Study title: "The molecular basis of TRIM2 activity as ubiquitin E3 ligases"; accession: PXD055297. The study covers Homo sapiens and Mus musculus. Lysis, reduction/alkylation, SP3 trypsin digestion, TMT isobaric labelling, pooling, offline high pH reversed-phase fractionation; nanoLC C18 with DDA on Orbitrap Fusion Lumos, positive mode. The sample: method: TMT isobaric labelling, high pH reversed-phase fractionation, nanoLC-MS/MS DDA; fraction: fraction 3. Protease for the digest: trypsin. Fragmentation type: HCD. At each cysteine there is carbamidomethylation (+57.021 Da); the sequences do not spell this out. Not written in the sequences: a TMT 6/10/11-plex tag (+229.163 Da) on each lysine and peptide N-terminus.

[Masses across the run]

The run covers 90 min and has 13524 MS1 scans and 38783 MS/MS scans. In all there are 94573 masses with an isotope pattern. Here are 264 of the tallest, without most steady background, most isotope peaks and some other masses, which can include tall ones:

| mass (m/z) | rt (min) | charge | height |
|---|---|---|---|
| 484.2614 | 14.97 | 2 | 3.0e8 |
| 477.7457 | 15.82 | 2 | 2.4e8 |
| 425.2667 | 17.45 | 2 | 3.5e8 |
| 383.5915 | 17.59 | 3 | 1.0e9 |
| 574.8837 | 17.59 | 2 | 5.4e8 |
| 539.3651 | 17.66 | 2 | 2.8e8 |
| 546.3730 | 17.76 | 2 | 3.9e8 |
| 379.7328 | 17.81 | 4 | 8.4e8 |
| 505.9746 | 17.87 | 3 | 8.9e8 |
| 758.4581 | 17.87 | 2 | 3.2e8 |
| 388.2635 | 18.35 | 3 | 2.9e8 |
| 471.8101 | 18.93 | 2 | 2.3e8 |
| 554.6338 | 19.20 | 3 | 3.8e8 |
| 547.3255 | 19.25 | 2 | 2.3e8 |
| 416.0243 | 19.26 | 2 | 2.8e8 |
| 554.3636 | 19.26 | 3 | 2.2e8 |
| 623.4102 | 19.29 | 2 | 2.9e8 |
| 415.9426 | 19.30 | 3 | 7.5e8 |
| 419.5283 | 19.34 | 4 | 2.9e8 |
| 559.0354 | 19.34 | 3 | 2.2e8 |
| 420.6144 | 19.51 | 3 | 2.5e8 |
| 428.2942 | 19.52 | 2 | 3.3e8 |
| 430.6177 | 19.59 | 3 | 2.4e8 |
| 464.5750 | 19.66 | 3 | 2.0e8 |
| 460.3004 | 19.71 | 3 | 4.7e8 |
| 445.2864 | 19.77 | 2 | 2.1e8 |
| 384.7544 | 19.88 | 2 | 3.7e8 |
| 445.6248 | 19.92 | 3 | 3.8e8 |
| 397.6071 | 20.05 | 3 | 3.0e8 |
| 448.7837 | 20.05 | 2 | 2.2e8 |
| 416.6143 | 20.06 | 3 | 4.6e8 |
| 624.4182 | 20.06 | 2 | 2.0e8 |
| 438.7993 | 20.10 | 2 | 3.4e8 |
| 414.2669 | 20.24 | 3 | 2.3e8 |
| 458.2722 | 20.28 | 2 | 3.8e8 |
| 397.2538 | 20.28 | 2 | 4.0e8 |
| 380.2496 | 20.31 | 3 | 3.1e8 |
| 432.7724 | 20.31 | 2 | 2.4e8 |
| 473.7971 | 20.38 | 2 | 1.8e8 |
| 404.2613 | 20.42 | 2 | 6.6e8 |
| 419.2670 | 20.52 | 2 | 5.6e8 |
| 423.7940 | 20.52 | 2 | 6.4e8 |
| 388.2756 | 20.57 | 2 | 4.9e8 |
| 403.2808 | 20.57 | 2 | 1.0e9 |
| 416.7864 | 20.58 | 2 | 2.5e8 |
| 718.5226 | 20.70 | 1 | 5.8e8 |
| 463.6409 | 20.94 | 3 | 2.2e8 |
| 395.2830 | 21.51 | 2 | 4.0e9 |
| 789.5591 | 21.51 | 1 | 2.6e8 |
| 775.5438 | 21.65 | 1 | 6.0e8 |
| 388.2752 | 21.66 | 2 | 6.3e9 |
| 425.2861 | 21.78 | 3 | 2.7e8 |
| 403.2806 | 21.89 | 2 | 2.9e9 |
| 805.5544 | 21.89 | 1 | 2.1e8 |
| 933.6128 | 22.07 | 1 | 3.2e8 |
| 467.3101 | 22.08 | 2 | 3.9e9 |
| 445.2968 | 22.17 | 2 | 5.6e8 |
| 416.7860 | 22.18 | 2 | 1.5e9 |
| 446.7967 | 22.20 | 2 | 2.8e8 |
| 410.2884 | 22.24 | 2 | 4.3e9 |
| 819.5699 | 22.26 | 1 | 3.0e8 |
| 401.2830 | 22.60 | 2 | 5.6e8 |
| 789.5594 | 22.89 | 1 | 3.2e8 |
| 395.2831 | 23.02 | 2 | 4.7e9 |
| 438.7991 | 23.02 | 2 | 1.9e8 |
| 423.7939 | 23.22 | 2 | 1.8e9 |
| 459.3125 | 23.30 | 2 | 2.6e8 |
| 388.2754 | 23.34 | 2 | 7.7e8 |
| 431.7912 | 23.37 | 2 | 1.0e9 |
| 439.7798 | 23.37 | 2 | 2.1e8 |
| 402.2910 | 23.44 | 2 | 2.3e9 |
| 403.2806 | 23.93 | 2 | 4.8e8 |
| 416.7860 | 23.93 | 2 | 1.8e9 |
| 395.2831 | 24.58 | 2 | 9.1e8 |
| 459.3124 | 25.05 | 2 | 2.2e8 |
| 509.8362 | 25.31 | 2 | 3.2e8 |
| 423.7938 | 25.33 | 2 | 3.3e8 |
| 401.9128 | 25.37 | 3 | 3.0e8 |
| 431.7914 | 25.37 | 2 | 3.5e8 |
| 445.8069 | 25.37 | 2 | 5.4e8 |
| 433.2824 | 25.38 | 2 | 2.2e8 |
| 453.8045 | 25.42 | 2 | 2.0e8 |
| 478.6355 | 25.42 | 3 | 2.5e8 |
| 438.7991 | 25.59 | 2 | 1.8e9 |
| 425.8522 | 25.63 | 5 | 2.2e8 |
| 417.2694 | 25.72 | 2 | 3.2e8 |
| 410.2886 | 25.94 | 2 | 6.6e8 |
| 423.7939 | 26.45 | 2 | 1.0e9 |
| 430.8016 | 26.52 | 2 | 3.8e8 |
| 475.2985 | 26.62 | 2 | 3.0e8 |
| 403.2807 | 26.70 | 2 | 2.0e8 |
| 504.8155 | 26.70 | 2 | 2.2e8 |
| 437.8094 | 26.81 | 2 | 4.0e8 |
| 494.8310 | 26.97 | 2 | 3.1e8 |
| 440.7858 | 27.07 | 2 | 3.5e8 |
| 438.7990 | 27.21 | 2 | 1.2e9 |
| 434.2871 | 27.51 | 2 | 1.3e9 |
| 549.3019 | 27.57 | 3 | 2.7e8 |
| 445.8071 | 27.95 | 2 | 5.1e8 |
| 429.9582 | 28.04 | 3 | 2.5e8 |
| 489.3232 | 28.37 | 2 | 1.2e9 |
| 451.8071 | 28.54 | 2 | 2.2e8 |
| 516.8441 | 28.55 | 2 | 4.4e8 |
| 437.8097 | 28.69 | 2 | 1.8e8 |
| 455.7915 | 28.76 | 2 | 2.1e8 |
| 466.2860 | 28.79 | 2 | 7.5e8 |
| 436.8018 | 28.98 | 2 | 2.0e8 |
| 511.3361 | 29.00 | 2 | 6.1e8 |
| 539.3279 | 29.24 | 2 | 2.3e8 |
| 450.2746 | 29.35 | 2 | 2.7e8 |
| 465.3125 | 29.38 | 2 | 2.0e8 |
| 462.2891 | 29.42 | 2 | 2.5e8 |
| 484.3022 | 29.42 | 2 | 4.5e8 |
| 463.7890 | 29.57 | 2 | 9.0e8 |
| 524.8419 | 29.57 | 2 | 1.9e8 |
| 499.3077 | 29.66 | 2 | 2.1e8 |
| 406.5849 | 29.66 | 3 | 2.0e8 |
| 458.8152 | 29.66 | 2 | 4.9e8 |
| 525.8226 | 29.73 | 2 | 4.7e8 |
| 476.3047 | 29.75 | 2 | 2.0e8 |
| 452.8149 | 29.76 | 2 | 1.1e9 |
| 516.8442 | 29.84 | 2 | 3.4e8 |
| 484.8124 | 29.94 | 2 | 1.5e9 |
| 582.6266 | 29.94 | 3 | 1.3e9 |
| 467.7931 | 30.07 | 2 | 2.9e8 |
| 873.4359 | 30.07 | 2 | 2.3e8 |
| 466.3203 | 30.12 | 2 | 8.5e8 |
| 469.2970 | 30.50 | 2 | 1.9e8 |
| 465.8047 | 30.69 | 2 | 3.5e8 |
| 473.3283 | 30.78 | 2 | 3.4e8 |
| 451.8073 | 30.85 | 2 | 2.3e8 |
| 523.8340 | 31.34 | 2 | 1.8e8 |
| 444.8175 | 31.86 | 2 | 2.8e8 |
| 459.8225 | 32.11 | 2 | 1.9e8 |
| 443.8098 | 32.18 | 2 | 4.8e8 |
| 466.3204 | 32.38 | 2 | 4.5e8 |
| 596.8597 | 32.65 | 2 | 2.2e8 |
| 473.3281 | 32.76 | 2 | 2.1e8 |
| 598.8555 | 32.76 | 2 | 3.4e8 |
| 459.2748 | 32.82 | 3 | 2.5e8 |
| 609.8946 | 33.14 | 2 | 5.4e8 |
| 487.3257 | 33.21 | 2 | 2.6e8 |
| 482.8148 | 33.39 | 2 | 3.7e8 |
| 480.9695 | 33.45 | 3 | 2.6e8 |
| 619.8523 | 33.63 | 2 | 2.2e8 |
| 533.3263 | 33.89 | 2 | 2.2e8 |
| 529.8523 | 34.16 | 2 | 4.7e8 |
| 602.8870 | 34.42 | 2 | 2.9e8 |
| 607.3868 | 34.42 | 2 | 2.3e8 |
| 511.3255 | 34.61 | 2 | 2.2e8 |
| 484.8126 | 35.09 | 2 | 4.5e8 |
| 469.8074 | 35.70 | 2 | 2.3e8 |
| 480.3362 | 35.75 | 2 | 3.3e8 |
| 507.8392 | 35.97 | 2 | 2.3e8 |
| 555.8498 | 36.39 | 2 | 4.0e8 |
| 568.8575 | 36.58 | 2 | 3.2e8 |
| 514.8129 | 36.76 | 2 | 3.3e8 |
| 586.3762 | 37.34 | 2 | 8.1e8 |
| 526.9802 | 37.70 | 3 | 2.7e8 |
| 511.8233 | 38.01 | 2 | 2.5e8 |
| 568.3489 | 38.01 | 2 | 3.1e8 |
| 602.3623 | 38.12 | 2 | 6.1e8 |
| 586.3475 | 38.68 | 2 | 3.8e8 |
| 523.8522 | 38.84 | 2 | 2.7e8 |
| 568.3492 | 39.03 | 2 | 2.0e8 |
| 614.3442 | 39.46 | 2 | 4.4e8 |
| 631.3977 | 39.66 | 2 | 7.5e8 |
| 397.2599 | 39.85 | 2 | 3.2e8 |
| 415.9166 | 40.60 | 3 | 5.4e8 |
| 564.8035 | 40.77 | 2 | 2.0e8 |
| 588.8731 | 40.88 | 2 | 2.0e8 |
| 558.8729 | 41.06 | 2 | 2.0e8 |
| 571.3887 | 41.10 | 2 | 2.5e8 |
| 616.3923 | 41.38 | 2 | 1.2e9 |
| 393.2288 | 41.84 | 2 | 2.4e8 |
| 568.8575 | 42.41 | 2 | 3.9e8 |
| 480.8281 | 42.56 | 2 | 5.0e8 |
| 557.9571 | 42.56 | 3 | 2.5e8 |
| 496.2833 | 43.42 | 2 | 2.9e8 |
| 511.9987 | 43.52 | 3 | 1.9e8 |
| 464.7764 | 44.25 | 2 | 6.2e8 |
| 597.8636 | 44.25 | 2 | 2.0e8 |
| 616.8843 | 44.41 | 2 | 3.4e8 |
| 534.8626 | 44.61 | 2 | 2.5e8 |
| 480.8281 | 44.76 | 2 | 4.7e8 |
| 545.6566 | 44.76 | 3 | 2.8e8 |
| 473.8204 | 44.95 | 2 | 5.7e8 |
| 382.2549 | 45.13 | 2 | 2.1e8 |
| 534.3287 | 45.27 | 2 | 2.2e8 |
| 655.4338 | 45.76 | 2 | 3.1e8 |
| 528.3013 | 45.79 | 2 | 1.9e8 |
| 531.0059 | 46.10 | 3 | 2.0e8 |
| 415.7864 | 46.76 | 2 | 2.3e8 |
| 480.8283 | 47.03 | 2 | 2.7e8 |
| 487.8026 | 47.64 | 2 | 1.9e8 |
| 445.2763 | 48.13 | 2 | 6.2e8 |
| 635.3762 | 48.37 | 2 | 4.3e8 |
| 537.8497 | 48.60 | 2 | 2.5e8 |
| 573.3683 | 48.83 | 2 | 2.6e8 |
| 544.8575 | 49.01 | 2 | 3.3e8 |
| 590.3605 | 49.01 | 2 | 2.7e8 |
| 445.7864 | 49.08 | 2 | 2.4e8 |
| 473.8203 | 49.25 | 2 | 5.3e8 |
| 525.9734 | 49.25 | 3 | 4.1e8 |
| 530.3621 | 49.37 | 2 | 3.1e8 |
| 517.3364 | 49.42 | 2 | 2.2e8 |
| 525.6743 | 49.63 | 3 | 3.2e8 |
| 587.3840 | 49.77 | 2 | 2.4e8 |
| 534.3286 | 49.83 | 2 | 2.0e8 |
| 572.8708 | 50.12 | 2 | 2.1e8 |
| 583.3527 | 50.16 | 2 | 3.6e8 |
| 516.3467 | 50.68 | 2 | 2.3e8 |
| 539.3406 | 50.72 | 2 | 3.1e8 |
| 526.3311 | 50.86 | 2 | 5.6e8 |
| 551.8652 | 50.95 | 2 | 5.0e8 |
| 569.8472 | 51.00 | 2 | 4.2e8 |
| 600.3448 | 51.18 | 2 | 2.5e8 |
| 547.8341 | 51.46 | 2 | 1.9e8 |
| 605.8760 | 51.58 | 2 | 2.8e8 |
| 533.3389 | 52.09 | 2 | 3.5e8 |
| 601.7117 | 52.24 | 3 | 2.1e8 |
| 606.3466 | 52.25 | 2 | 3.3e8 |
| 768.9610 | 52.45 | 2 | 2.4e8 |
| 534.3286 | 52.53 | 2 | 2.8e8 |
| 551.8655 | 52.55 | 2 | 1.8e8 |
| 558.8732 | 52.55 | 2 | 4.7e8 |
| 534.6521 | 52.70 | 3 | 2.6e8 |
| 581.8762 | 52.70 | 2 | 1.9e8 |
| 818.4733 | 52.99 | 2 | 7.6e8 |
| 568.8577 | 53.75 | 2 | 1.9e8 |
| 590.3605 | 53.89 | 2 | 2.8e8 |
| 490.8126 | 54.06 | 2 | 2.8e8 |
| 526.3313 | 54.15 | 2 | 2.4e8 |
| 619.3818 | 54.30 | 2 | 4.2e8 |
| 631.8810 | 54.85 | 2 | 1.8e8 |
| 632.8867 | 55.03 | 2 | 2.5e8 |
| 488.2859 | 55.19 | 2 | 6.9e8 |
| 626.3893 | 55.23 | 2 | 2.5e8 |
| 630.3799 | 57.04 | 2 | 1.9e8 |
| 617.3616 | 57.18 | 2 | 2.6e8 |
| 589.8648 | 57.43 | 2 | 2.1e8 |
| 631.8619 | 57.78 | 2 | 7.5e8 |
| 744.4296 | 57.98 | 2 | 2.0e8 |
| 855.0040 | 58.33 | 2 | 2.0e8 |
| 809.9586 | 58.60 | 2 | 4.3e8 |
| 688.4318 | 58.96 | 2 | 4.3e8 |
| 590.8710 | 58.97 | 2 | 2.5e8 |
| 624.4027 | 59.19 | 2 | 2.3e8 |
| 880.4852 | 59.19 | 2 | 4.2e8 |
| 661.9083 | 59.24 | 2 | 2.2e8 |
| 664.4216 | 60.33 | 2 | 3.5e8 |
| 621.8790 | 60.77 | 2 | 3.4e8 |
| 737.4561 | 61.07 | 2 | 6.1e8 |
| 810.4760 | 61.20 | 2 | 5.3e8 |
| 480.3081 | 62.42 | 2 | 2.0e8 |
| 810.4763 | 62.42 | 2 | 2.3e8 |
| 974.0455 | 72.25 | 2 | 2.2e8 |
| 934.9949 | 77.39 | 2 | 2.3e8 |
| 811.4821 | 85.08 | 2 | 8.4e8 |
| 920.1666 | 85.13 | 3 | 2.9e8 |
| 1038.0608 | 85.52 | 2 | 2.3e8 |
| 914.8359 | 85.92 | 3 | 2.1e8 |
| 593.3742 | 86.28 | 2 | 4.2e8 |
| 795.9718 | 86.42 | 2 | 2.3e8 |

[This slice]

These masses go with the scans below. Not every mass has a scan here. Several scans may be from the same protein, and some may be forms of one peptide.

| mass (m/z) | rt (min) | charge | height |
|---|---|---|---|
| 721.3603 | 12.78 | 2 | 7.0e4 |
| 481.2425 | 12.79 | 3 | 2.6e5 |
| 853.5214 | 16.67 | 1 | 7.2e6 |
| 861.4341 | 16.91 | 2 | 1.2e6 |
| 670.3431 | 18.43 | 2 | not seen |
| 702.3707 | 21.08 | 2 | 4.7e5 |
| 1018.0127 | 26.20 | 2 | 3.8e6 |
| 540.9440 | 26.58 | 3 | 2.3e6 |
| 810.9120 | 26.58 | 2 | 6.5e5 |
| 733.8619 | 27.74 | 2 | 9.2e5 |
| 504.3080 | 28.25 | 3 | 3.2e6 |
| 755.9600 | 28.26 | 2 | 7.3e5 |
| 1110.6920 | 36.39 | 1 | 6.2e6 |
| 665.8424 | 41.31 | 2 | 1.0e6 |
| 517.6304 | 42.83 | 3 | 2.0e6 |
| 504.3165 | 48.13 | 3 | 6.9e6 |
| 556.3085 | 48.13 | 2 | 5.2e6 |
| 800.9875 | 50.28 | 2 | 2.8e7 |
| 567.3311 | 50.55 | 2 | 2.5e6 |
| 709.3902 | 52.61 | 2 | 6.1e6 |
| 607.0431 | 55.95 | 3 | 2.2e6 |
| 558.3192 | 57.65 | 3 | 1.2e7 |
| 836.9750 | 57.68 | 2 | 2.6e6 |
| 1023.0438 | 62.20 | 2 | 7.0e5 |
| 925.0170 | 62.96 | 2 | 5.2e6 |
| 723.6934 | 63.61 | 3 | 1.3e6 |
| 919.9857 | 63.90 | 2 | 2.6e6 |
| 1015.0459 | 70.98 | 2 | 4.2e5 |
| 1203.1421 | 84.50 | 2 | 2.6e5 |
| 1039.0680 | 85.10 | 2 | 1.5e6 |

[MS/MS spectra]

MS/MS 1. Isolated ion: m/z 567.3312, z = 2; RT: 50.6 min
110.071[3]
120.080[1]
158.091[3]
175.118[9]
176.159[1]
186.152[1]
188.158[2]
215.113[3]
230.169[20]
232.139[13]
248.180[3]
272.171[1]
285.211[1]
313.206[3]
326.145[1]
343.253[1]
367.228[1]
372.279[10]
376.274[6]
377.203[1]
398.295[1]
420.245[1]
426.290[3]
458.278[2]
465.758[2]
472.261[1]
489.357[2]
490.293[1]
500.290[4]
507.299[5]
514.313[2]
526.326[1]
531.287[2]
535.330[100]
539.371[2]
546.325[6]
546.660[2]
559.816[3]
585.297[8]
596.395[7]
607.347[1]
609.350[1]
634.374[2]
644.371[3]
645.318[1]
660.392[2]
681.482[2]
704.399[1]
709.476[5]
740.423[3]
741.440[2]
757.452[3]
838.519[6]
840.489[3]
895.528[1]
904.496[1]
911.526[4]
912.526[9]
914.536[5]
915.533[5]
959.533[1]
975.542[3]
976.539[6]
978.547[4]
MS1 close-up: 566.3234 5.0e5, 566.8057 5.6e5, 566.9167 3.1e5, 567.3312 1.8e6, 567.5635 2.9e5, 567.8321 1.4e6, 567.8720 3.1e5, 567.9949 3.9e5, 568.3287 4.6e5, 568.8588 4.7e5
Peak identities: 175.118 is y1 +R | 232.139 is y2 +G | 531.287 is y5 +GLE | 644.371 is y6 +L | 757.452 is y7 +I | 377.203 is b1 +M[+15.9949] | 660.392 is b4 +ILG | 959.533 is b7 +LEG | 158.091 is y1-NH3 | 215.113 is y2-NH3 | 740.423 is y7-NH3 | 426.290 is b2-CH4SO | 539.371 is b3-CH4SO | 596.395 is b4-CH4SO | 709.476 is b5-CH4SO | 838.519 is b6-CH4SO | 535.330 is precursor-CH4SO²⁺ | 230.169 is tag ion
Best hit: M[+15.9949]ILGLEGR
Confidence in the match: 0.90
From: Cullin-3 (Cul3, Q9JLV5)

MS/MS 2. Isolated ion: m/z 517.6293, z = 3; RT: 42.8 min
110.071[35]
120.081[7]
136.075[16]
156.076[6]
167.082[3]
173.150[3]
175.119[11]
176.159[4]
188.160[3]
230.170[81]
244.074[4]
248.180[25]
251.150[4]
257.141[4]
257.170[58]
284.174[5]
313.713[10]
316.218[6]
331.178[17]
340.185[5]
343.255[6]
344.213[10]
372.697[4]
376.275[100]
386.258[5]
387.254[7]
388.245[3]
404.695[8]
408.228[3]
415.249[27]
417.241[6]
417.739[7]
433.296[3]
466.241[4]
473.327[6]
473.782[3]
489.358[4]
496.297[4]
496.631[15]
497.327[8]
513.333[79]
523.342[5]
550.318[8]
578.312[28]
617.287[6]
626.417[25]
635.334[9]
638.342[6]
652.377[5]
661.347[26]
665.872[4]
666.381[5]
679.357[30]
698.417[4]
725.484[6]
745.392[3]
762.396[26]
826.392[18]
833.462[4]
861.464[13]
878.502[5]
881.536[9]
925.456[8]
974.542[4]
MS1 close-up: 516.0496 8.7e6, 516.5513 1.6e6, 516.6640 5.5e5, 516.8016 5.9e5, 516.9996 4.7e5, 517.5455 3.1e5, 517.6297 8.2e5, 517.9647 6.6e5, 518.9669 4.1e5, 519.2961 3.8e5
Peak identities: 376.275 is y1 +K | 513.333 is y2 +H | 257.170 is y2²⁺ | 626.417 is y3 +L | 313.713 is y3²⁺ | 725.484 is y4 +V | 344.213 is b1 +N | 415.249 is b2 +A | 578.312 is b3 +Y | 679.357 is b4 +T | 826.392 is b5 +M[+15.9949] | 925.456 is b6 +V | 661.347 is b4-H2O | 762.396 is b5-CH4SO | 861.464 is b6-CH4SO | 974.542 is b7-CH4SO | 316.218 is a1 | 387.254 is a2 | 550.318 is a3 | 496.297 is precursor-CH4SO³⁺ | 251.150 is int(LH) | 110.071 is Imm-H | 136.075 is Imm-Y | 230.170 is tag ion
Best hit: NAYTM[+15.9949]VLHK
Confidence in the match: 0.99
From: Cullin-3 (Cul3, Q9JLV5)

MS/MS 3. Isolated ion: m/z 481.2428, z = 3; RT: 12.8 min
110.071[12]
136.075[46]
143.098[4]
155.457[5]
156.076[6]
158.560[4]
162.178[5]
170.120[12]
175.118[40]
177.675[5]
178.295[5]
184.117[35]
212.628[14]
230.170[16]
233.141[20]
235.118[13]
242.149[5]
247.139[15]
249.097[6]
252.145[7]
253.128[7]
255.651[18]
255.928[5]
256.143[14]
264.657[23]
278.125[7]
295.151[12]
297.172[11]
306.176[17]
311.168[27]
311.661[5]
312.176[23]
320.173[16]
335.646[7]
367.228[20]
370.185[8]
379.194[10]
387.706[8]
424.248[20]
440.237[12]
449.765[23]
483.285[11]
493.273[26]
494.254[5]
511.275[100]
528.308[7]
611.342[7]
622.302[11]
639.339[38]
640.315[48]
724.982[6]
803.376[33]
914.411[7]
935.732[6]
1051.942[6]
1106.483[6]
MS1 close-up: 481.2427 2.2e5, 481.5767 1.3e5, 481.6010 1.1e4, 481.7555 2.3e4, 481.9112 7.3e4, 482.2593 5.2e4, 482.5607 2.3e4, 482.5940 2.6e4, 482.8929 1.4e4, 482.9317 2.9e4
Peak identities: 175.118 is y1 +R | 312.176 is y2 +H | 440.237 is y3 +Q | 640.315 is y5 +EA | 803.376 is y6 +Y | 367.228 is b1 +H | 184.117 is b1²⁺ | 424.248 is b2 +G | 212.628 is b2²⁺ | 511.275 is b3 +S | 256.143 is b3²⁺ | 639.339 is b4 +Q | 320.173 is b4²⁺ | 295.151 is y2-NH3 | 493.273 is b3-H2O | 247.139 is b3-H2O²⁺ | 311.168 is b4-H2O²⁺ | 311.661 is b4-NH3²⁺ | 914.411 is b6-NH3 | 483.285 is a3 | 611.342 is a4 | 110.071 is Imm-H | 136.075 is Imm-Y | 230.170 is tag ion
Best hit: HGSQYEAQHR
Confidence in the match: 0.99
From: Suppressor of tumorigenicity 7 protein (St7, Q99M96)

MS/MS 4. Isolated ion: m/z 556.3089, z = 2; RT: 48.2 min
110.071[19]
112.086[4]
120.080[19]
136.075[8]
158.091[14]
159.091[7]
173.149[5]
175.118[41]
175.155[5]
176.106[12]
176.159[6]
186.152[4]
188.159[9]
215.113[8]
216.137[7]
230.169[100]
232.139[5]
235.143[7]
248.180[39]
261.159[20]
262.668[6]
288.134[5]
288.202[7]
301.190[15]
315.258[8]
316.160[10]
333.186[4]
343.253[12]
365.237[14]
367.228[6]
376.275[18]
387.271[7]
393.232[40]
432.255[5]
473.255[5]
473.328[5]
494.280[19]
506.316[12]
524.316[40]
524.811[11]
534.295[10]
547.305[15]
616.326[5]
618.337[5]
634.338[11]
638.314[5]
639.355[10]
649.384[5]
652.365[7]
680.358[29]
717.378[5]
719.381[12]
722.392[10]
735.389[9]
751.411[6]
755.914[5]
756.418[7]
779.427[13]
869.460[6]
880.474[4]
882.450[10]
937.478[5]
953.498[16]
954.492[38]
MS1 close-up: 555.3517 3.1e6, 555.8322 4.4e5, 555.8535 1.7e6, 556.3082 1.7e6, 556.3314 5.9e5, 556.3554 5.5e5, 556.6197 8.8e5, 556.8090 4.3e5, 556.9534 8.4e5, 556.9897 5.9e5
Peak identities: 175.118 is y1 +R | 232.139 is y2 +G | 333.186 is y3 +T | 432.255 is y4 +V | 618.337 is y5 +W | 719.381 is y6 +T | 393.232 is b1 +Y | 494.280 is b2 +T | 680.358 is b3 +W | 779.427 is b4 +V | 880.474 is b5 +T | 158.091 is y1-NH3 | 215.113 is y2-NH3 | 316.160 is y3-NH3 | 365.237 is a1 | 652.365 is a3 | 547.305 is precursor-H2O²⁺ | 112.086 is Imm-R-NH3 | 136.075 is Imm-Y | 159.091 is Imm-W | 230.169 is tag ion
Best hit: YTWVTGR
Confidence in the match: 0.99
From: Suppressor of tumorigenicity 7 protein (St7, Q99M96)

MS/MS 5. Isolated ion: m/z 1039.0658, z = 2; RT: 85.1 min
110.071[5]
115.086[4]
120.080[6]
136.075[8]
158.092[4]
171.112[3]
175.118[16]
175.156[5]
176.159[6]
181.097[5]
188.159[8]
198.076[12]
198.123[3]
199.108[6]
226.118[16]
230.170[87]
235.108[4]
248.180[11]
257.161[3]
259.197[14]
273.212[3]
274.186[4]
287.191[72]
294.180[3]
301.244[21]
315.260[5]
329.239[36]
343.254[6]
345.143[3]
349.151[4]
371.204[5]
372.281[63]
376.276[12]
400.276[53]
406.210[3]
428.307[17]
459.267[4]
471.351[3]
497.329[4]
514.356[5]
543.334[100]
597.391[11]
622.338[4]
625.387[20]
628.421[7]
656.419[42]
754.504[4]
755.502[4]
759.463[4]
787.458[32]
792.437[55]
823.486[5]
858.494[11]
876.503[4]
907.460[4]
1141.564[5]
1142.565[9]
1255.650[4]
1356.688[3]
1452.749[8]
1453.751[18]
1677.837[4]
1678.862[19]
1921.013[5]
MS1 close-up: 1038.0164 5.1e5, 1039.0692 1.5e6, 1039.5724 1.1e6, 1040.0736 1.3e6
Peak identities: 175.118 is y1 +R | 274.186 is y2 +V | 459.267 is y4 +AN | 792.437 is y7 +GIY | 907.460 is y8 +D | 1141.564 is y10 +SF | 1452.749 is y13 +PTI | 287.191 is b1 +G | 400.276 is b2 +L | 497.329 is b3 +P | 625.387 is b4 +Q | 823.486 is b6 +PT | 158.092 is y1-NH3 | 257.161 is y2-NH3 | 371.204 is y3-NH3 | 259.197 is a1 | 372.281 is a2 | 597.391 is a4 | 349.151 is int(YAN) | 120.080 is Imm-F | 136.075 is Imm-Y | 230.170 is tag ion
Best hit: GLPQPTISFDGIYANVR
Confidence in the match: 0.99
From: Ataxin-2 (Atxn2, O70305)

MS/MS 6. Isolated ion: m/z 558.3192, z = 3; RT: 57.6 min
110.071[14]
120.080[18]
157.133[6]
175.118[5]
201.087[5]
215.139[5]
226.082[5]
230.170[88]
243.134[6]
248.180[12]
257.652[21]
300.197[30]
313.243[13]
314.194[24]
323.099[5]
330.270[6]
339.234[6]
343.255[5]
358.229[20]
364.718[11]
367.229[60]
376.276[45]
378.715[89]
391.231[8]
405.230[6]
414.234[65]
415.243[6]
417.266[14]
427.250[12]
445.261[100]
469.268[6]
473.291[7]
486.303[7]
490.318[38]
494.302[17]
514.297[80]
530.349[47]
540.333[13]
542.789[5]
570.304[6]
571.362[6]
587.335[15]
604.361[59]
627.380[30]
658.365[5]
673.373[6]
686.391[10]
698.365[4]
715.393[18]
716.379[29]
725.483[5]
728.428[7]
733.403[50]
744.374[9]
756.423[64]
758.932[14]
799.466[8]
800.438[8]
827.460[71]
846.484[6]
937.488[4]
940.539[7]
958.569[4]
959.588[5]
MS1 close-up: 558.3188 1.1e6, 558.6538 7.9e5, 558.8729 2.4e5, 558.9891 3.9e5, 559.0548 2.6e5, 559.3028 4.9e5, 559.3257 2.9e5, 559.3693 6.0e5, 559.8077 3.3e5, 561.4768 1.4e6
Peak identities: 376.276 is y1 +K | 490.318 is y2 +N | 604.361 is y3 +N | 733.403 is y4 +E | 846.484 is y5 +I | 367.229 is b1 +H | 514.297 is b2 +F | 257.652 is b2²⁺ | 627.380 is b3 +L | 314.194 is b3²⁺ | 756.423 is b4 +E | 378.715 is b4²⁺ | 827.460 is b5 +A | 414.234 is b5²⁺ | 940.539 is b6 +I | 473.291 is y2-NH3 | 587.335 is y3-NH3 | 715.393 is y4-H2O | 716.379 is y4-NH3 | 405.230 is b5-H2O²⁺ | 339.234 is a1 | 486.303 is a2 | 728.428 is a4 | 799.466 is a5 | 201.087 is int(EA) | 215.139 is int(LE-CO) | 243.134 is int(LE) | 110.071 is Imm-H | 120.080 is Imm-F | 230.170 is tag ion
Best hit: HFLEAIENNK
Confidence in the match: 0.99
From: Zinc finger CCCH domain-containing protein 15 (Zc3h15, Q3TIV5)

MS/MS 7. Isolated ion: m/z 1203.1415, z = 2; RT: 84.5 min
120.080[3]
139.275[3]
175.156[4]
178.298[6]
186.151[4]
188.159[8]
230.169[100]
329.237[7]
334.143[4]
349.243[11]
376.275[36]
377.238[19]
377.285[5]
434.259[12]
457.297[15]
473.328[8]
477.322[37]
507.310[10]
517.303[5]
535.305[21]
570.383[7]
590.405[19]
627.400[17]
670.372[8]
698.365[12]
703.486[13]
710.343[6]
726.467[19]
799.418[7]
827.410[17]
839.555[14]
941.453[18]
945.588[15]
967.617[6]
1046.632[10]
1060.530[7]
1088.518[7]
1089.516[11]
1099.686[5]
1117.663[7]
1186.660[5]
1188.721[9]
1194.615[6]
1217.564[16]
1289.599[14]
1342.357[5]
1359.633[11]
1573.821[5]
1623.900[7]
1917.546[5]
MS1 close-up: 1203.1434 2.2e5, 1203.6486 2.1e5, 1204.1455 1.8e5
Peak identities: 376.275 is y1 +K | 477.322 is y2 +T | 590.405 is y3 +L | 703.486 is y4 +L | 945.588 is y7 +GGQ | 1046.632 is y8 +T | 1117.663 is y9 +A | 1188.721 is y10 +A | 377.238 is b1 +F | 434.259 is b2 +G | 535.305 is b3 +T | 698.365 is b4 +Y | 827.410 is b5 +E | 941.453 is b6 +N | 1088.518 is b7 +F | 1217.564 is b8 +E | 1359.633 is b10 +AA | 349.243 is a1 | 507.310 is a3 | 670.372 is a4 | 799.418 is a5 | 1060.530 is a7 | 1194.615 is precursor-NH3²⁺ | 120.080 is Imm-F | 230.169 is tag ion
Best hit: FGTYENFEAATGGQLLTK
Confidence in the match: 0.99
From: Microtubule-associated tyrosine carboxypeptidase 1 (Matcap1, Q810A5)

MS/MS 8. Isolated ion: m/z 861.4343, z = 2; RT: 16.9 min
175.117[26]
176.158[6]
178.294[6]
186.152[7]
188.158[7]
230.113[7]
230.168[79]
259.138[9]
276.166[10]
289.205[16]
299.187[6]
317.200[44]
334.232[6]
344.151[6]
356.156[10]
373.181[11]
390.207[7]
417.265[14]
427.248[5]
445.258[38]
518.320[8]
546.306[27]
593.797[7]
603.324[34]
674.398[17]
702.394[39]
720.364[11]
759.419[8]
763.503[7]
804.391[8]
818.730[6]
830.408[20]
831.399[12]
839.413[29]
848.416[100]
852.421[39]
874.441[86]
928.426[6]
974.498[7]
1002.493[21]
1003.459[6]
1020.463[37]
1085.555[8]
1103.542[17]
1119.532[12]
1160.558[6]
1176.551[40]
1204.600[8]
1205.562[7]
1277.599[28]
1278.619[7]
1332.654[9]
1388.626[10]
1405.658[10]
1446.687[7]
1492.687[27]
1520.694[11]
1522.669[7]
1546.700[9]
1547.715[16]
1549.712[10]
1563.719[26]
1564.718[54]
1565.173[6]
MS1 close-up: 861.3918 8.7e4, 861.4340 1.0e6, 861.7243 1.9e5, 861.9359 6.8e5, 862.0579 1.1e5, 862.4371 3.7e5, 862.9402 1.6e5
Peak identities: 175.117 is y1 +R | 276.166 is y2 +T | 390.207 is y3 +N | 720.364 is y6 +TTQ | 848.416 is y7 +Q | 1020.463 is y9 +GD | 1119.532 is y10 +V | 1176.551 is y11 +G | 1277.599 is y12 +T | 1405.658 is y13 +Q | 317.200 is b1 +S | 445.258 is b2 +Q | 546.306 is b3 +T | 603.324 is b4 +G | 702.394 is b5 +V | 759.419 is b6 +G | 874.441 is b7 +D | 1002.493 is b8 +Q | 1103.542 is b9 +T | 1204.600 is b10 +T | 1332.654 is b11 +Q | 1446.687 is b12 +N | 259.138 is y2-NH3 | 373.181 is y3-NH3 | 830.408 is y7-H2O | 1388.626 is y13-NH3 | 427.248 is b2-H2O | 289.205 is a1 | 417.265 is a2 | 674.398 is a5 | 974.498 is a8 | 852.421 is precursor-H2O²⁺ | 230.113 is int(QT) | 230.168 is tag ion
Best hit: SQTGVGDQTTQNTR
Confidence in the match: 0.99
From: Exocyst complex component 4 (Exoc4, O35382)

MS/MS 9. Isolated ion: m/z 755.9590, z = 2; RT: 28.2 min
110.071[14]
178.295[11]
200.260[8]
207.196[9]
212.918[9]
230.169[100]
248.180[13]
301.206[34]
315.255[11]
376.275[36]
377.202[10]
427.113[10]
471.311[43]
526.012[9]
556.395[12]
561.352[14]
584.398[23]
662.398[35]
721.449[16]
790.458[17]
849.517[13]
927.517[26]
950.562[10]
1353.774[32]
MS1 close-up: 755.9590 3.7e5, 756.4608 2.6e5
Peak identities: 376.275 is y1 +K | 561.352 is y3 +GQ | 662.398 is y4 +T | 790.458 is y5 +Q | 927.517 is y6 +H | 301.206 is b1 +A | 471.311 is b3 +LG | 584.398 is b4 +I | 721.449 is b5 +H | 849.517 is b6 +Q | 950.562 is b7 +T | 110.071 is Imm-H | 230.169 is tag ion
Best hit: ALGIHQTGQK
Confidence in the match: 0.99
From: Transcriptional regulator QRICH1 (Qrich1, Q3UA37)

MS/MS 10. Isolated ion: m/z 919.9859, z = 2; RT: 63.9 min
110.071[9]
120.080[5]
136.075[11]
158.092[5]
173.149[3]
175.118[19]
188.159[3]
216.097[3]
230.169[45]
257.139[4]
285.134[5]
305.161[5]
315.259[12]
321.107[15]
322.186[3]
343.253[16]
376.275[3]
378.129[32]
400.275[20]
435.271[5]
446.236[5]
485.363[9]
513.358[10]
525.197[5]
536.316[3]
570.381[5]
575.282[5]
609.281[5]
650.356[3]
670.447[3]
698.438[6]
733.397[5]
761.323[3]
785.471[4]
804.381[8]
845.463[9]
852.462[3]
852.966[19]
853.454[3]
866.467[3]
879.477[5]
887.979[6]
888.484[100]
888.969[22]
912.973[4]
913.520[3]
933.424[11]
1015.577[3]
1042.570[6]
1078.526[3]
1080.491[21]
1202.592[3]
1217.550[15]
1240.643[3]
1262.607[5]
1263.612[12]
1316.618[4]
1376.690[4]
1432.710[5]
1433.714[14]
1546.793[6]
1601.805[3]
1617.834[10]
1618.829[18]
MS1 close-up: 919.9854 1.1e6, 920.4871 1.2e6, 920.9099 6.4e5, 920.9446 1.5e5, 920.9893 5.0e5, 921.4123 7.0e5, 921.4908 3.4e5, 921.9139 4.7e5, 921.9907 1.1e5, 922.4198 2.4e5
Peak identities: 175.118 is y1 +R | 322.186 is y2 +F | 435.271 is y3 +L | 536.316 is y4 +T | 650.356 is y5 +N | 343.253 is b1 +L | 400.275 is b2 +G | 513.358 is b3 +I | 570.381 is b4 +G | 698.438 is b5 +Q | 785.471 is b6 +S | 913.520 is b7 +Q | 1042.570 is b8 +E | 158.092 is y1-NH3 | 305.161 is y2-NH3 | 733.397 is y6-CH4SO | 1262.607 is y11-CH4SO | 1432.710 is y13-CH4SO | 315.259 is a1 | 485.363 is a3 | 670.447 is a5 | 887.979 is precursor-CH4SO²⁺ | 120.080 is Imm-F | 230.169 is tag ion
Best hit: LGIGQSQEM[+15.9949]NTLFR
Confidence in the match: 0.99
From: La-related protein 1 (Larp1, Q6ZQ58) (or a close relative)

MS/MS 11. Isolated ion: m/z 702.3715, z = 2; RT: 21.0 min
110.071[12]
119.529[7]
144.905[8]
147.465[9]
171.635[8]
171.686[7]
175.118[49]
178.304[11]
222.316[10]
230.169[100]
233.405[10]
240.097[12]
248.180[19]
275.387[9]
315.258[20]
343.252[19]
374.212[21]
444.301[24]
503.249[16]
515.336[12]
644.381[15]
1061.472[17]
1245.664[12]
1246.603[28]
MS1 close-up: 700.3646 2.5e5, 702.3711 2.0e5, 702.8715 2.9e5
Peak identities: 175.118 is y1 +R | 374.212 is y3 +AQ | 503.249 is y4 +E | 1061.472 is y9 | 343.252 is b1 +I | 444.301 is b2 +T | 515.336 is b3 +A | 644.381 is b4 +E | 315.258 is a1 | 230.169 is tag ion
Best hit: ITAEQEEAQR
Confidence in the match: 0.99
From: Sodium/calcium exchanger 2 (Slc8a2, Q8K596)

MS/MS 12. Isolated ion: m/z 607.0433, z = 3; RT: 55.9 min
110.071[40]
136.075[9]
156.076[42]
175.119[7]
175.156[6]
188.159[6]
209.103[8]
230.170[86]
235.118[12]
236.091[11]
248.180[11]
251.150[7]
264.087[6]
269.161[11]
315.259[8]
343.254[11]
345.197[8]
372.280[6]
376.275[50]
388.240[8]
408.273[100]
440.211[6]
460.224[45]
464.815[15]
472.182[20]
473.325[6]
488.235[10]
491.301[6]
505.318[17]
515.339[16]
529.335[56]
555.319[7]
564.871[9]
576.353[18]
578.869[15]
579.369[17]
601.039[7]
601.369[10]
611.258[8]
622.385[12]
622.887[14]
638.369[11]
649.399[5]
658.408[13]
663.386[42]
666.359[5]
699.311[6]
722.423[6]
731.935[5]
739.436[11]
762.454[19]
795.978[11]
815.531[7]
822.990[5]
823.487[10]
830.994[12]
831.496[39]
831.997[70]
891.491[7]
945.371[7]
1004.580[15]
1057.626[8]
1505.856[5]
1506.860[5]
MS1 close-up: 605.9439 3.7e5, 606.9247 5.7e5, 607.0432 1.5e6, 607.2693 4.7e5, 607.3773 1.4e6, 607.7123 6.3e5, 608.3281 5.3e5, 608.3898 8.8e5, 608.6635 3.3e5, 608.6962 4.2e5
Peak identities: 376.275 is y1 +K | 505.318 is y2 +E | 576.353 is y3 +A | 663.386 is y4 +S | 762.454 is y5 +V | 891.491 is y6 +E | 1004.580 is y7 +L | 343.254 is b1 +L | 815.531 is b3 +KD | 408.273 is b3²⁺ | 464.815 is b4²⁺ +L | 529.335 is b5²⁺ +E | 578.869 is b6²⁺ +V | 622.385 is b7²⁺ +S | 722.423 is b9²⁺ +AE | 315.259 is a1 | 601.039 is precursor-H2O³⁺ | 601.369 is precursor-NH3³⁺ | 230.170 is tag ion | 579.369 is b6²⁺ iso1 | 622.887 is b7²⁺ iso1
Best hit: LKDLEVSAEK
Confidence in the match: 0.99
From: BAG family molecular chaperone regulator 1 (Bag1, Q60739)

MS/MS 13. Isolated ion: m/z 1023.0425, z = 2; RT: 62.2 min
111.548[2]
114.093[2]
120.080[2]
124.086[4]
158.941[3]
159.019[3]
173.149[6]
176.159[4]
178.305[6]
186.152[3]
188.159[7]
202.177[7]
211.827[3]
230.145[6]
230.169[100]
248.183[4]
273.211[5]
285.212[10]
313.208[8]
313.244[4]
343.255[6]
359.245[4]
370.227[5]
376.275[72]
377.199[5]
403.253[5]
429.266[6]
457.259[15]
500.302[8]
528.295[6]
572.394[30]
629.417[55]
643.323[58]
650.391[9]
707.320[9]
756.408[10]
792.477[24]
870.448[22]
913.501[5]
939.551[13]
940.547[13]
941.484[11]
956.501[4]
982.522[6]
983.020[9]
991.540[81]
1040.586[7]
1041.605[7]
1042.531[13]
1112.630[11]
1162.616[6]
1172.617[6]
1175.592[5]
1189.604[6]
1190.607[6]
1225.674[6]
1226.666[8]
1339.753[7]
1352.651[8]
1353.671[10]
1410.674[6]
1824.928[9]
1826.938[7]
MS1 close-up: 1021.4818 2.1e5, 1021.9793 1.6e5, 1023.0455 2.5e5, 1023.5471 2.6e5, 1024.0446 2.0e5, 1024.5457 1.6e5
Peak identities: 376.275 is y1 +K | 572.394 is y3 +PV | 629.417 is y4 +G | 792.477 is y5 +Y | 939.551 is y6 +F | 1040.586 is y7 +T | 1225.674 is y9 +NA | 377.199 is b1 +M[+15.9949] | 707.320 is b5 | 359.245 is y1-NH3 | 370.227 is b2-CH4SO | 457.259 is b3-CH4SO | 528.295 is b4-CH4SO | 643.323 is b5-CH4SO | 756.408 is b6-CH4SO | 870.448 is b7-CH4SO | 941.484 is b8-CH4SO | 1042.531 is b9-CH4SO | 1189.604 is b10-CH4SO | 120.080 is Imm-F | 230.169 is tag ion | 940.547 is y6 iso1 | 1190.607 is b10-CH4SO iso1
Best hit: M[+15.9949]GSADLNATFYGPVK
Confidence in the match: 0.99
From: Cullin-3 (Cul3, Q9JLV5)

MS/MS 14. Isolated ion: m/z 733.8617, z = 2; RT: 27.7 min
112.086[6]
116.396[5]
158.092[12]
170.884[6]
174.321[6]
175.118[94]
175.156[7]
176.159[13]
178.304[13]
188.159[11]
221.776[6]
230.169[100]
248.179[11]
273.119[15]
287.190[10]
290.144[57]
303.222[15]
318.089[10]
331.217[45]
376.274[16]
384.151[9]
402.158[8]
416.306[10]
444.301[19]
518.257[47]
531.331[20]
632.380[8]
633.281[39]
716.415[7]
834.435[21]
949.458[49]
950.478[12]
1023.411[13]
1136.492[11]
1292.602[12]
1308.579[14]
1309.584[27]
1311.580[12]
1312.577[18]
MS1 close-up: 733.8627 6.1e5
Peak identities: 175.118 is y1 +R | 290.144 is y2 +D | 518.257 is y4 +VE | 633.281 is y5 +D | 1023.411 is y9 | 1136.492 is y10 +L | 331.217 is b1 +T | 444.301 is b2 +L | 531.331 is b3 +S | 632.380 is b4 +T | 834.435 is b6 +SD | 949.458 is b7 +D | 1292.602 is b10 +VED | 158.092 is y1-NH3 | 273.119 is y2-NH3 | 402.158 is y3-NH3 | 303.222 is a1 | 416.306 is a2 | 318.089 is int(SDD) | 112.086 is Imm-R-NH3 | 230.169 is tag ion
Best hit: TLSTSDDVEDR
Confidence in the match: 0.99
From: Exocyst complex component 4 (Exoc4, O35382)

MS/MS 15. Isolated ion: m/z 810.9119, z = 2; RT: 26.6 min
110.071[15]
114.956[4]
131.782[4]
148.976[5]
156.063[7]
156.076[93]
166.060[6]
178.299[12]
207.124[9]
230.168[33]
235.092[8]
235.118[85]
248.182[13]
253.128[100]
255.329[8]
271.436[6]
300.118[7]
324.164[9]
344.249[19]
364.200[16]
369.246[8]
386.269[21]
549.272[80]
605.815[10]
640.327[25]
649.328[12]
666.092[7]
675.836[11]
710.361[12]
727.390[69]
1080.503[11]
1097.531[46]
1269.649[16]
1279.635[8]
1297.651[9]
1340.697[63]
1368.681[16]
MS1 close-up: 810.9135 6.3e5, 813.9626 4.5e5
Peak identities: 156.076 is y1 +H | 253.128 is y2 +P | 324.164 is y3 +A | 386.269 is b1 +R | 727.390 is b4 +PED | 1097.531 is b8 | 549.272 is b8²⁺ | 605.815 is b9²⁺ +L | 1297.651 is b10 +S | 649.328 is b10²⁺ | 1368.681 is b11 +A | 235.118 is y2-H2O | 710.361 is b4-NH3 | 1080.503 is b8-NH3 | 1279.635 is b10-H2O | 640.327 is b10-H2O²⁺ | 675.836 is b11-H2O²⁺ | 1269.649 is a10 | 1340.697 is a11 | 300.118 is int(PSD) | 110.071 is Imm-H | 230.168 is tag ion
Best hit: RPEDAPSDLSAPH
Confidence in the match: 0.99
From: Serine/threonine-protein phosphatase 4 regulatory subunit 1 (Ppp4r1, Q8K2V1)

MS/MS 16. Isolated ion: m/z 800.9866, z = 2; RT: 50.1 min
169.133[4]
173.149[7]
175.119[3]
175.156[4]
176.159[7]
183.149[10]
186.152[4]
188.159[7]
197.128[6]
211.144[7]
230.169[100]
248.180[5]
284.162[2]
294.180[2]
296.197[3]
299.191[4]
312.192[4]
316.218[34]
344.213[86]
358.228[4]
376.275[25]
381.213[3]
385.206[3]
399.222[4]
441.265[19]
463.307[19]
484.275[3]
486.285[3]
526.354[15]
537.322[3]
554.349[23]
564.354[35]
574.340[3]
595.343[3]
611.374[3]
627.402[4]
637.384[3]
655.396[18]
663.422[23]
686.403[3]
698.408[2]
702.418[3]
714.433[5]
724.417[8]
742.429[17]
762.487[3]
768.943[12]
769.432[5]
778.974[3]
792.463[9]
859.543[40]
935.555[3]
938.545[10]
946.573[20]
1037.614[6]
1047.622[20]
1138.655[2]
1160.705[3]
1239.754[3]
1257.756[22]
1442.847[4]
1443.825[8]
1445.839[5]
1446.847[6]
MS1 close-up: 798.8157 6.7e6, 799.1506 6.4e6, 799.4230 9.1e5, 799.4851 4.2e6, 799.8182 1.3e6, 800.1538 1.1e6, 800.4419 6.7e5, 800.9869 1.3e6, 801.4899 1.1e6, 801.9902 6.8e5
Peak identities: 376.275 is y1 +K | 463.307 is y2 +S | 564.354 is y3 +T | 663.422 is y4 +V | 762.487 is y5 +V | 859.543 is y6 +P | 946.573 is y7 +S | 1047.622 is y8 +T | 1160.705 is y9 +I | 1257.756 is y10 +P | 344.213 is b1 +N | 441.265 is b2 +P | 554.349 is b3 +I | 655.396 is b4 +T | 742.429 is b5 +S | 938.545 is b7 +PV | 1037.614 is b8 +V | 1138.655 is b9 +T | 1239.754 is y10-H2O | 537.322 is b3-NH3 | 637.384 is b4-H2O | 724.417 is b5-H2O | 316.218 is a1 | 526.354 is a3 | 627.402 is a4 | 714.433 is a5 | 169.133 is int(PV-CO) | 183.149 is int(PI-CO) | 197.128 is int(PV) | 211.144 is int(PI) | 284.162 is int(SPV) | 294.180 is int(PIT-H2O) | 296.197 is int(PVV) | 312.192 is int(PIT) | 385.206 is int(TSPV) | 399.222 is int(PITS) | 484.275 is int(PVVTS) | 595.343 is int(PITSPV) | 230.169 is tag ion
Best hit: NPITSPVVTSK
Confidence in the match: 0.99
From: 3-hydroxy-3-methylglutaryl-coenzyme A reductase (Hmgcr, Q01237)

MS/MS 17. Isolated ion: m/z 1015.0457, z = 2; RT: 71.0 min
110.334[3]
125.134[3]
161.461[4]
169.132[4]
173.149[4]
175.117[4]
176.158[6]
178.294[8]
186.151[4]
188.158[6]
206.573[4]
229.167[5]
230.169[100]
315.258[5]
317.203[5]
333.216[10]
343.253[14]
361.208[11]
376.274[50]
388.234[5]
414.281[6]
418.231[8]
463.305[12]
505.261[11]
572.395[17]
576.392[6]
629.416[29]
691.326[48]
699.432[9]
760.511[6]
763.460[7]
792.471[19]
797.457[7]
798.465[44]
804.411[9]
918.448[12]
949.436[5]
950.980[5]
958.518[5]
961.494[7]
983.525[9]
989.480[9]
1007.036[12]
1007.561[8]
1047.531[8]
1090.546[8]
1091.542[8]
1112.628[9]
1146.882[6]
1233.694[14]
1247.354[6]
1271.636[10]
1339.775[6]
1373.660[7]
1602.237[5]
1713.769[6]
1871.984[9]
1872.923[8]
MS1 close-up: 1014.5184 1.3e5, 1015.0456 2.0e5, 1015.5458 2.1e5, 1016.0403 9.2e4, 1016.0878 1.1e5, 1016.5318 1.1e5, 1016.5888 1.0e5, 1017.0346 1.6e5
Compared with scan 13, this peptide measures about 15.99 Da lighter. Shared peaks include scan 13's y1, y3, y4 and y5. Moved by the same mass: scan 13's b1 to 361.208, b5 to 691.326.
Peak identities: 376.274 is y1 +K | 572.395 is y3 +PV | 629.416 is y4 +G | 792.471 is y5 +Y | 361.208 is b1 +M | 418.231 is b2 +G | 505.261 is b3 +S | 691.326 is b5 +AD | 804.411 is b6 +L | 918.448 is b7 +N | 989.480 is b8 +A | 1090.546 is b9 +T | 333.216 is a1 | 961.494 is a8 | 230.169 is tag ion | 1091.542 is b9 iso1
Best hit: MGSADLNATFYGPVK
Confidence in the match: 0.99
From: Cullin-3 (Cul3, Q9JLV5)

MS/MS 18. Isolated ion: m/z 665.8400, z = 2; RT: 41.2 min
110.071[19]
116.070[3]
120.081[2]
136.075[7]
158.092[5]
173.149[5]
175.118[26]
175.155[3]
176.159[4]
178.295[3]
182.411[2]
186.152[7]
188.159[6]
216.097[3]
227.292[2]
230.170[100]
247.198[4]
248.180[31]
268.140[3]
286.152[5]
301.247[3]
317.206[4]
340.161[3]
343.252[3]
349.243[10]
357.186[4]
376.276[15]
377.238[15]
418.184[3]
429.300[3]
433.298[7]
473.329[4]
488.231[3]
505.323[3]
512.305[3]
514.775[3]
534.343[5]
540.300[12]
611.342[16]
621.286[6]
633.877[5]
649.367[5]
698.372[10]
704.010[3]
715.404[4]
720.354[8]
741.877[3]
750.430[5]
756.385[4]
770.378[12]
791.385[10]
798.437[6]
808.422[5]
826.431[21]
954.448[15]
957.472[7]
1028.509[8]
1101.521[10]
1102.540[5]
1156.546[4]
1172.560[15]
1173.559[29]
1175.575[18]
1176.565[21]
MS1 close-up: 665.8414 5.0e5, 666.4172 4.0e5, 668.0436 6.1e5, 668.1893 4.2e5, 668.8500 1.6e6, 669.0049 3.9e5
Peak identities: 175.118 is y1 +R | 720.354 is y6 | 791.385 is y7 +A | 954.448 is y8 +Y | 377.238 is b1 +F | 540.300 is b2 +Y | 611.342 is b3 +A | 698.372 is b4 +S | 826.431 is b5 +Q | 957.472 is b6 +M | 1028.509 is b7 +A | 158.092 is y1-NH3 | 286.152 is y2-NH3 | 357.186 is y3-NH3 | 488.231 is y4-NH3 | 808.422 is b5-H2O | 349.243 is a1 | 512.305 is a2 | 798.437 is a5 | 120.081 is Imm-F | 136.075 is Imm-Y | 230.170 is tag ion
Best hit: FYASQMAQR
Confidence in the match: 0.99
From: Insulin-like growth factor 2 mRNA-binding protein 1 (Igf2bp1, O88477)

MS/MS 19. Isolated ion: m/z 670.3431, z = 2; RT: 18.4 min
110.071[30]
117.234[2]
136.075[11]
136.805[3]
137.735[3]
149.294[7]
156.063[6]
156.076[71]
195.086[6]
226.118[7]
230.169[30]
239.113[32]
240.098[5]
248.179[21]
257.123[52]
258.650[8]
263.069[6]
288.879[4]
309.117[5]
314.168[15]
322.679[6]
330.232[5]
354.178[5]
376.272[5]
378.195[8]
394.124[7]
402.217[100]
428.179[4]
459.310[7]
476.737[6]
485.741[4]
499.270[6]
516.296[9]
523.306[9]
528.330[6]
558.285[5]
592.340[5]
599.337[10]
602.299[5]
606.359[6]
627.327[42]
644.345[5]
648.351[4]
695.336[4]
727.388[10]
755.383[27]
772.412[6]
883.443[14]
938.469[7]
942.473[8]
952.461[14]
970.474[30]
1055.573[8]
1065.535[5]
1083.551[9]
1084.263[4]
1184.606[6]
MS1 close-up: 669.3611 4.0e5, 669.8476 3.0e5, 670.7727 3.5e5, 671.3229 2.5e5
Peak identities: 156.076 is y1 +H | 257.123 is y2 +T | 938.469 is y8 | 402.217 is b2 +GD | 499.270 is b3 +P | 627.327 is b4 +Q | 755.383 is b5 +Q | 883.443 is b6 +Q | 970.474 is b7 +S | 1083.551 is b8 +I | 1184.606 is b9 +T | 239.113 is y2-H2O | 952.461 is b7-H2O | 599.337 is a4 | 727.388 is a5 | 942.473 is a7 | 226.118 is int(PQ) | 354.178 is int(PQQ) | 110.071 is Imm-H | 230.169 is tag ion
Best hit: GDPQQQSITH
Confidence in the match: 0.99
From: Transcriptional regulator QRICH1 (Qrich1, Q3UA37)

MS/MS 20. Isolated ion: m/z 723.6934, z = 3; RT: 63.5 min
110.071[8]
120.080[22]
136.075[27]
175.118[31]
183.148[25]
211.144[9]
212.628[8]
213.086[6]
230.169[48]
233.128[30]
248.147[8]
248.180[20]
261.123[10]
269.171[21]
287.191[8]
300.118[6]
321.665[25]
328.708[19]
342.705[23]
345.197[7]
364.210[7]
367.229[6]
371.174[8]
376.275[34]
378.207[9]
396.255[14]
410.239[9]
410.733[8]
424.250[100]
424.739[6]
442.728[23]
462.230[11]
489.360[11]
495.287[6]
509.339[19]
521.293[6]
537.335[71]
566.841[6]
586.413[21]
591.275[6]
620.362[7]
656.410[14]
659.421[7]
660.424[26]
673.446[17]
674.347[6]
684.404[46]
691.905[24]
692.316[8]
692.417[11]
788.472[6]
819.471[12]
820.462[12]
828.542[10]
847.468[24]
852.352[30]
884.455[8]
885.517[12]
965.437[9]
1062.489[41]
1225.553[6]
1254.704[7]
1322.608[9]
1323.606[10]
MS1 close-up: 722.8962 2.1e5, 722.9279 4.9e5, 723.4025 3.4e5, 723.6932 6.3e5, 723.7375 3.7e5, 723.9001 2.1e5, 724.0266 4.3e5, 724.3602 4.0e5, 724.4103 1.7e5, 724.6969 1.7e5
Peak identities: 175.118 is y1 +R | 462.230 is y4 +TAD | 591.275 is y5 +E | 692.316 is y6 +T | 852.352 is y7 +C | 965.437 is y8 +I | 1062.489 is y9 +P | 1225.553 is y10 +Y | 1322.608 is y11 +P | 287.191 is b1 +G | 424.250 is b2 +H | 212.628 is b2²⁺ | 537.335 is b3 +L | 269.171 is b3²⁺ | 684.404 is b4 +F | 342.705 is b4²⁺ | 847.468 is b5 +Y | 396.255 is a2 | 509.339 is a3 | 656.410 is a4 | 819.471 is a5 | 183.148 is int(PI-CO) | 211.144 is int(PI) | 233.128 is int(YP-CO) | 261.123 is int(YP) | 371.174 is int(PIC) | 110.071 is Imm-H | 120.080 is Imm-F | 136.075 is Imm-Y | 230.169 is tag ion | 1323.606 is y11 iso1
Best hit: GHLFYPYPICTETADR
Confidence in the match: 0.99
From: Suppressor of tumorigenicity 7 protein (St7, Q99M96)

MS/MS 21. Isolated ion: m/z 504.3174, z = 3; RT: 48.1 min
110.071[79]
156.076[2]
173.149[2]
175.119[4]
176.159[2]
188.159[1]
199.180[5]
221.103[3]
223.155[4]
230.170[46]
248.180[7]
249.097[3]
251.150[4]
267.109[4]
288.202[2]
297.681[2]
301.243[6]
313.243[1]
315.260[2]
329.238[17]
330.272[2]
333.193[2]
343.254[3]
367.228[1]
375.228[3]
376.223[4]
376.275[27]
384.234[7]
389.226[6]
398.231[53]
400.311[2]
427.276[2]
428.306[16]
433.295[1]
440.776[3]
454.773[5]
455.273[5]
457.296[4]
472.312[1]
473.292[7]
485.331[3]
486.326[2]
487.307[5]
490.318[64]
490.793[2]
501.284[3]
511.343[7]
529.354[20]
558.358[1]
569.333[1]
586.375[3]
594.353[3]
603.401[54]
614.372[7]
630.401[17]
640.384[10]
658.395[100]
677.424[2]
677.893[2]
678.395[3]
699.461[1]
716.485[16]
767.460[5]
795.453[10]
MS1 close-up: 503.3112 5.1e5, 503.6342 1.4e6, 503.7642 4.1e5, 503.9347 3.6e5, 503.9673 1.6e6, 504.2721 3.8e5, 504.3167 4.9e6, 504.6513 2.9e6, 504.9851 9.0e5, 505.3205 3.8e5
Peak identities: 376.275 is y1 +K | 490.318 is y2 +N | 603.401 is y3 +I | 716.485 is y4 +L | 427.276 is y5²⁺ +H | 329.238 is b1 +V | 428.306 is b2 +V | 529.354 is b3 +T | 658.395 is b4 +E | 795.453 is b5 +H | 398.231 is b5²⁺ | 454.773 is b6²⁺ +L | 473.292 is y2-NH3 | 586.375 is y3-NH3 | 699.461 is y4-NH3 | 511.343 is b3-H2O | 640.384 is b4-H2O | 389.226 is b5-H2O²⁺ | 301.243 is a1 | 400.311 is a2 | 630.401 is a4 | 767.460 is a5 | 223.155 is int(HL-CO) | 249.097 is int(EH-H2O) | 251.150 is int(HL) | 267.109 is int(EH) | 110.071 is Imm-H | 230.170 is tag ion | 455.273 is b6²⁺ iso1
Best hit: VVTEHLINK
Confidence in the match: 0.99
From: Cullin-3 (Cul3, Q9JLV5)

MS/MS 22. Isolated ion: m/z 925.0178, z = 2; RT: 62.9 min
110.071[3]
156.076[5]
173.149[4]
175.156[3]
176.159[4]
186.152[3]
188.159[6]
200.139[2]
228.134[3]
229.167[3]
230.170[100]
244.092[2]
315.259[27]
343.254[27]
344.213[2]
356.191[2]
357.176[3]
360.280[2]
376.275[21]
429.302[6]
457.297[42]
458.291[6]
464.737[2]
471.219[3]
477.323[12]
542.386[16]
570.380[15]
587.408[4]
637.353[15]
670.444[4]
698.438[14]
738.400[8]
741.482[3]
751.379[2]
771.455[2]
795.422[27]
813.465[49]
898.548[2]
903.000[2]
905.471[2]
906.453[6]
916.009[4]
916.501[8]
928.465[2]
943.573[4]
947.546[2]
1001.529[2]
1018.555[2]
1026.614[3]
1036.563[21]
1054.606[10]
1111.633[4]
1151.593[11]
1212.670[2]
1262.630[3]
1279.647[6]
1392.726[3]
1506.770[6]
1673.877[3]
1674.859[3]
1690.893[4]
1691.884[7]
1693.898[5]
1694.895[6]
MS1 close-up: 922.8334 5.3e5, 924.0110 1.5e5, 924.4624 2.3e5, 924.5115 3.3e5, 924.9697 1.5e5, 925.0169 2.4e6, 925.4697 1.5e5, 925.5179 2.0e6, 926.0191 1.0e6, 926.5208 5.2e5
Peak identities: 376.275 is y1 +K | 477.323 is y2 +T | 637.353 is y3 +C | 738.400 is y4 +T | 795.422 is y5 +G | 1036.563 is y7 +LQ | 1151.593 is y8 +D | 1279.647 is y9 +Q | 1392.726 is y10 +L | 1506.770 is y11 +N | 343.254 is b1 +I | 457.297 is b2 +N | 570.380 is b3 +L | 698.438 is b4 +Q | 813.465 is b5 +D | 1054.606 is b7 +LQ | 1111.633 is b8 +G | 1212.670 is b9 +T | 905.471 is y6-H2O | 906.453 is y6-NH3 | 1018.555 is y7-H2O | 1262.630 is y9-NH3 | 315.259 is a1 | 429.302 is a2 | 542.386 is a3 | 670.444 is a4 | 1026.614 is a7 | 916.009 is precursor-H2O²⁺ | 916.501 is precursor-NH3²⁺ | 200.139 is int(NL-CO) | 228.134 is int(NL) | 244.092 is int(QD) | 356.191 is int(NLQ) | 357.176 is int(LQD) | 471.219 is int(NLQD) | 230.170 is tag ion
Best hit: INLQDLQGTCTK
Confidence in the match: 0.99
From: 3-hydroxy-3-methylglutaryl-coenzyme A reductase (Hmgcr, Q01237)

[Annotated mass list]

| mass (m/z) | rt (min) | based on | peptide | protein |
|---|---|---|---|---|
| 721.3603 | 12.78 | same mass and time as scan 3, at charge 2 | HGSQYEAQHR | St7 |
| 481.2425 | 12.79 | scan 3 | HGSQYEAQHR | St7 |
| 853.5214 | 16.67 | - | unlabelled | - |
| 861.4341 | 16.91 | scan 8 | SQTGVGDQTTQNTR | Exoc4 |
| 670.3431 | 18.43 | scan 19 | GDPQQQSITH | Qrich1 |
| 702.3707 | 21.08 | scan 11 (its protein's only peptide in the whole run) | ITAEQEEAQR | Slc8a2 (rests on one peptide) |
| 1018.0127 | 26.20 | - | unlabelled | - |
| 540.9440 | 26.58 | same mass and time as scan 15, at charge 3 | RPEDAPSDLSAPH | Ppp4r1 |
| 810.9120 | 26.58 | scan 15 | RPEDAPSDLSAPH | Ppp4r1 |
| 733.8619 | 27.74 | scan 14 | TLSTSDDVEDR | Exoc4 |
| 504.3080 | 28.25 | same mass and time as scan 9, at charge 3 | ALGIHQTGQK | Qrich1 |
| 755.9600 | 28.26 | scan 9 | ALGIHQTGQK | Qrich1 |
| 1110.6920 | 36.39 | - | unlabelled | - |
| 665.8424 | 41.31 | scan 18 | FYASQMAQR | Igf2bp1 |
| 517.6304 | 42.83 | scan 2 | NAYTM[+15.9949]VLHK | Cul3 |
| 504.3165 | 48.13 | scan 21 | VVTEHLINK | Cul3 |
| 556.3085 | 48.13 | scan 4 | YTWVTGR | St7 |
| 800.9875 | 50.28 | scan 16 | NPITSPVVTSK | Hmgcr |
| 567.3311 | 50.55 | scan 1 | M[+15.9949]ILGLEGR | Cul3 |
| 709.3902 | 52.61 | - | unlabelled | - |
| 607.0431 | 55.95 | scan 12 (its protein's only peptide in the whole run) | LKDLEVSAEK | Bag1 (rests on one peptide) |
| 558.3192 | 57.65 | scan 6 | HFLEAIENNK | Zc3h15 |
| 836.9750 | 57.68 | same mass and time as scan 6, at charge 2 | HFLEAIENNK | Zc3h15 |
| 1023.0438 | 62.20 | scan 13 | M[+15.9949]GSADLNATFYGPVK | Cul3 |
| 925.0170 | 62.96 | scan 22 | INLQDLQGTCTK | Hmgcr |
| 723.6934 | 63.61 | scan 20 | GHLFYPYPICTETADR | St7 |
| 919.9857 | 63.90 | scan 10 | LGIGQSQEM[+15.9949]NTLFR | Larp1 (or a close relative) |
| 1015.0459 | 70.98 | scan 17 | MGSADLNATFYGPVK | Cul3 |
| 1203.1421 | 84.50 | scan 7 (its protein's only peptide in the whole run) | FGTYENFEAATGGQLLTK | Matcap1 (rests on one peptide) |
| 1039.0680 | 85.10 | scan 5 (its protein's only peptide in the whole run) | GLPQPTISFDGIYANVR | Atxn2 (rests on one peptide) |

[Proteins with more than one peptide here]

- Scans 1, 2, 13, 17 and 21: 4 peptides of Cullin-3 (Cul3, Q9JLV5). These scans cover residues 60-68, 80-88, 191-198 and 554-568 of its 768 residues.
- Scans 3, 4 and 20: 3 peptides of Suppressor of tumorigenicity 7 protein (St7, Q99M96). These scans cover residues 151-157, 280-289 and 480-495 of its 577 residues.
- Scans 8 and 14: 2 peptides of Exocyst complex component 4 (Exoc4, O35382). These scans cover residues 30-40 and 936-949 of its 975 residues.
- Scans 9 and 19: 2 peptides of Transcriptional regulator QRICH1 (Qrich1, Q3UA37). These scans cover residues 321-330 and 674-683 of its 777 residues.
- Scans 16 and 22: 2 peptides of 3-hydroxy-3-methylglutaryl-coenzyme A reductase (Hmgcr, Q01237). These scans cover residues 352-362 and 873-884 of its 887 residues.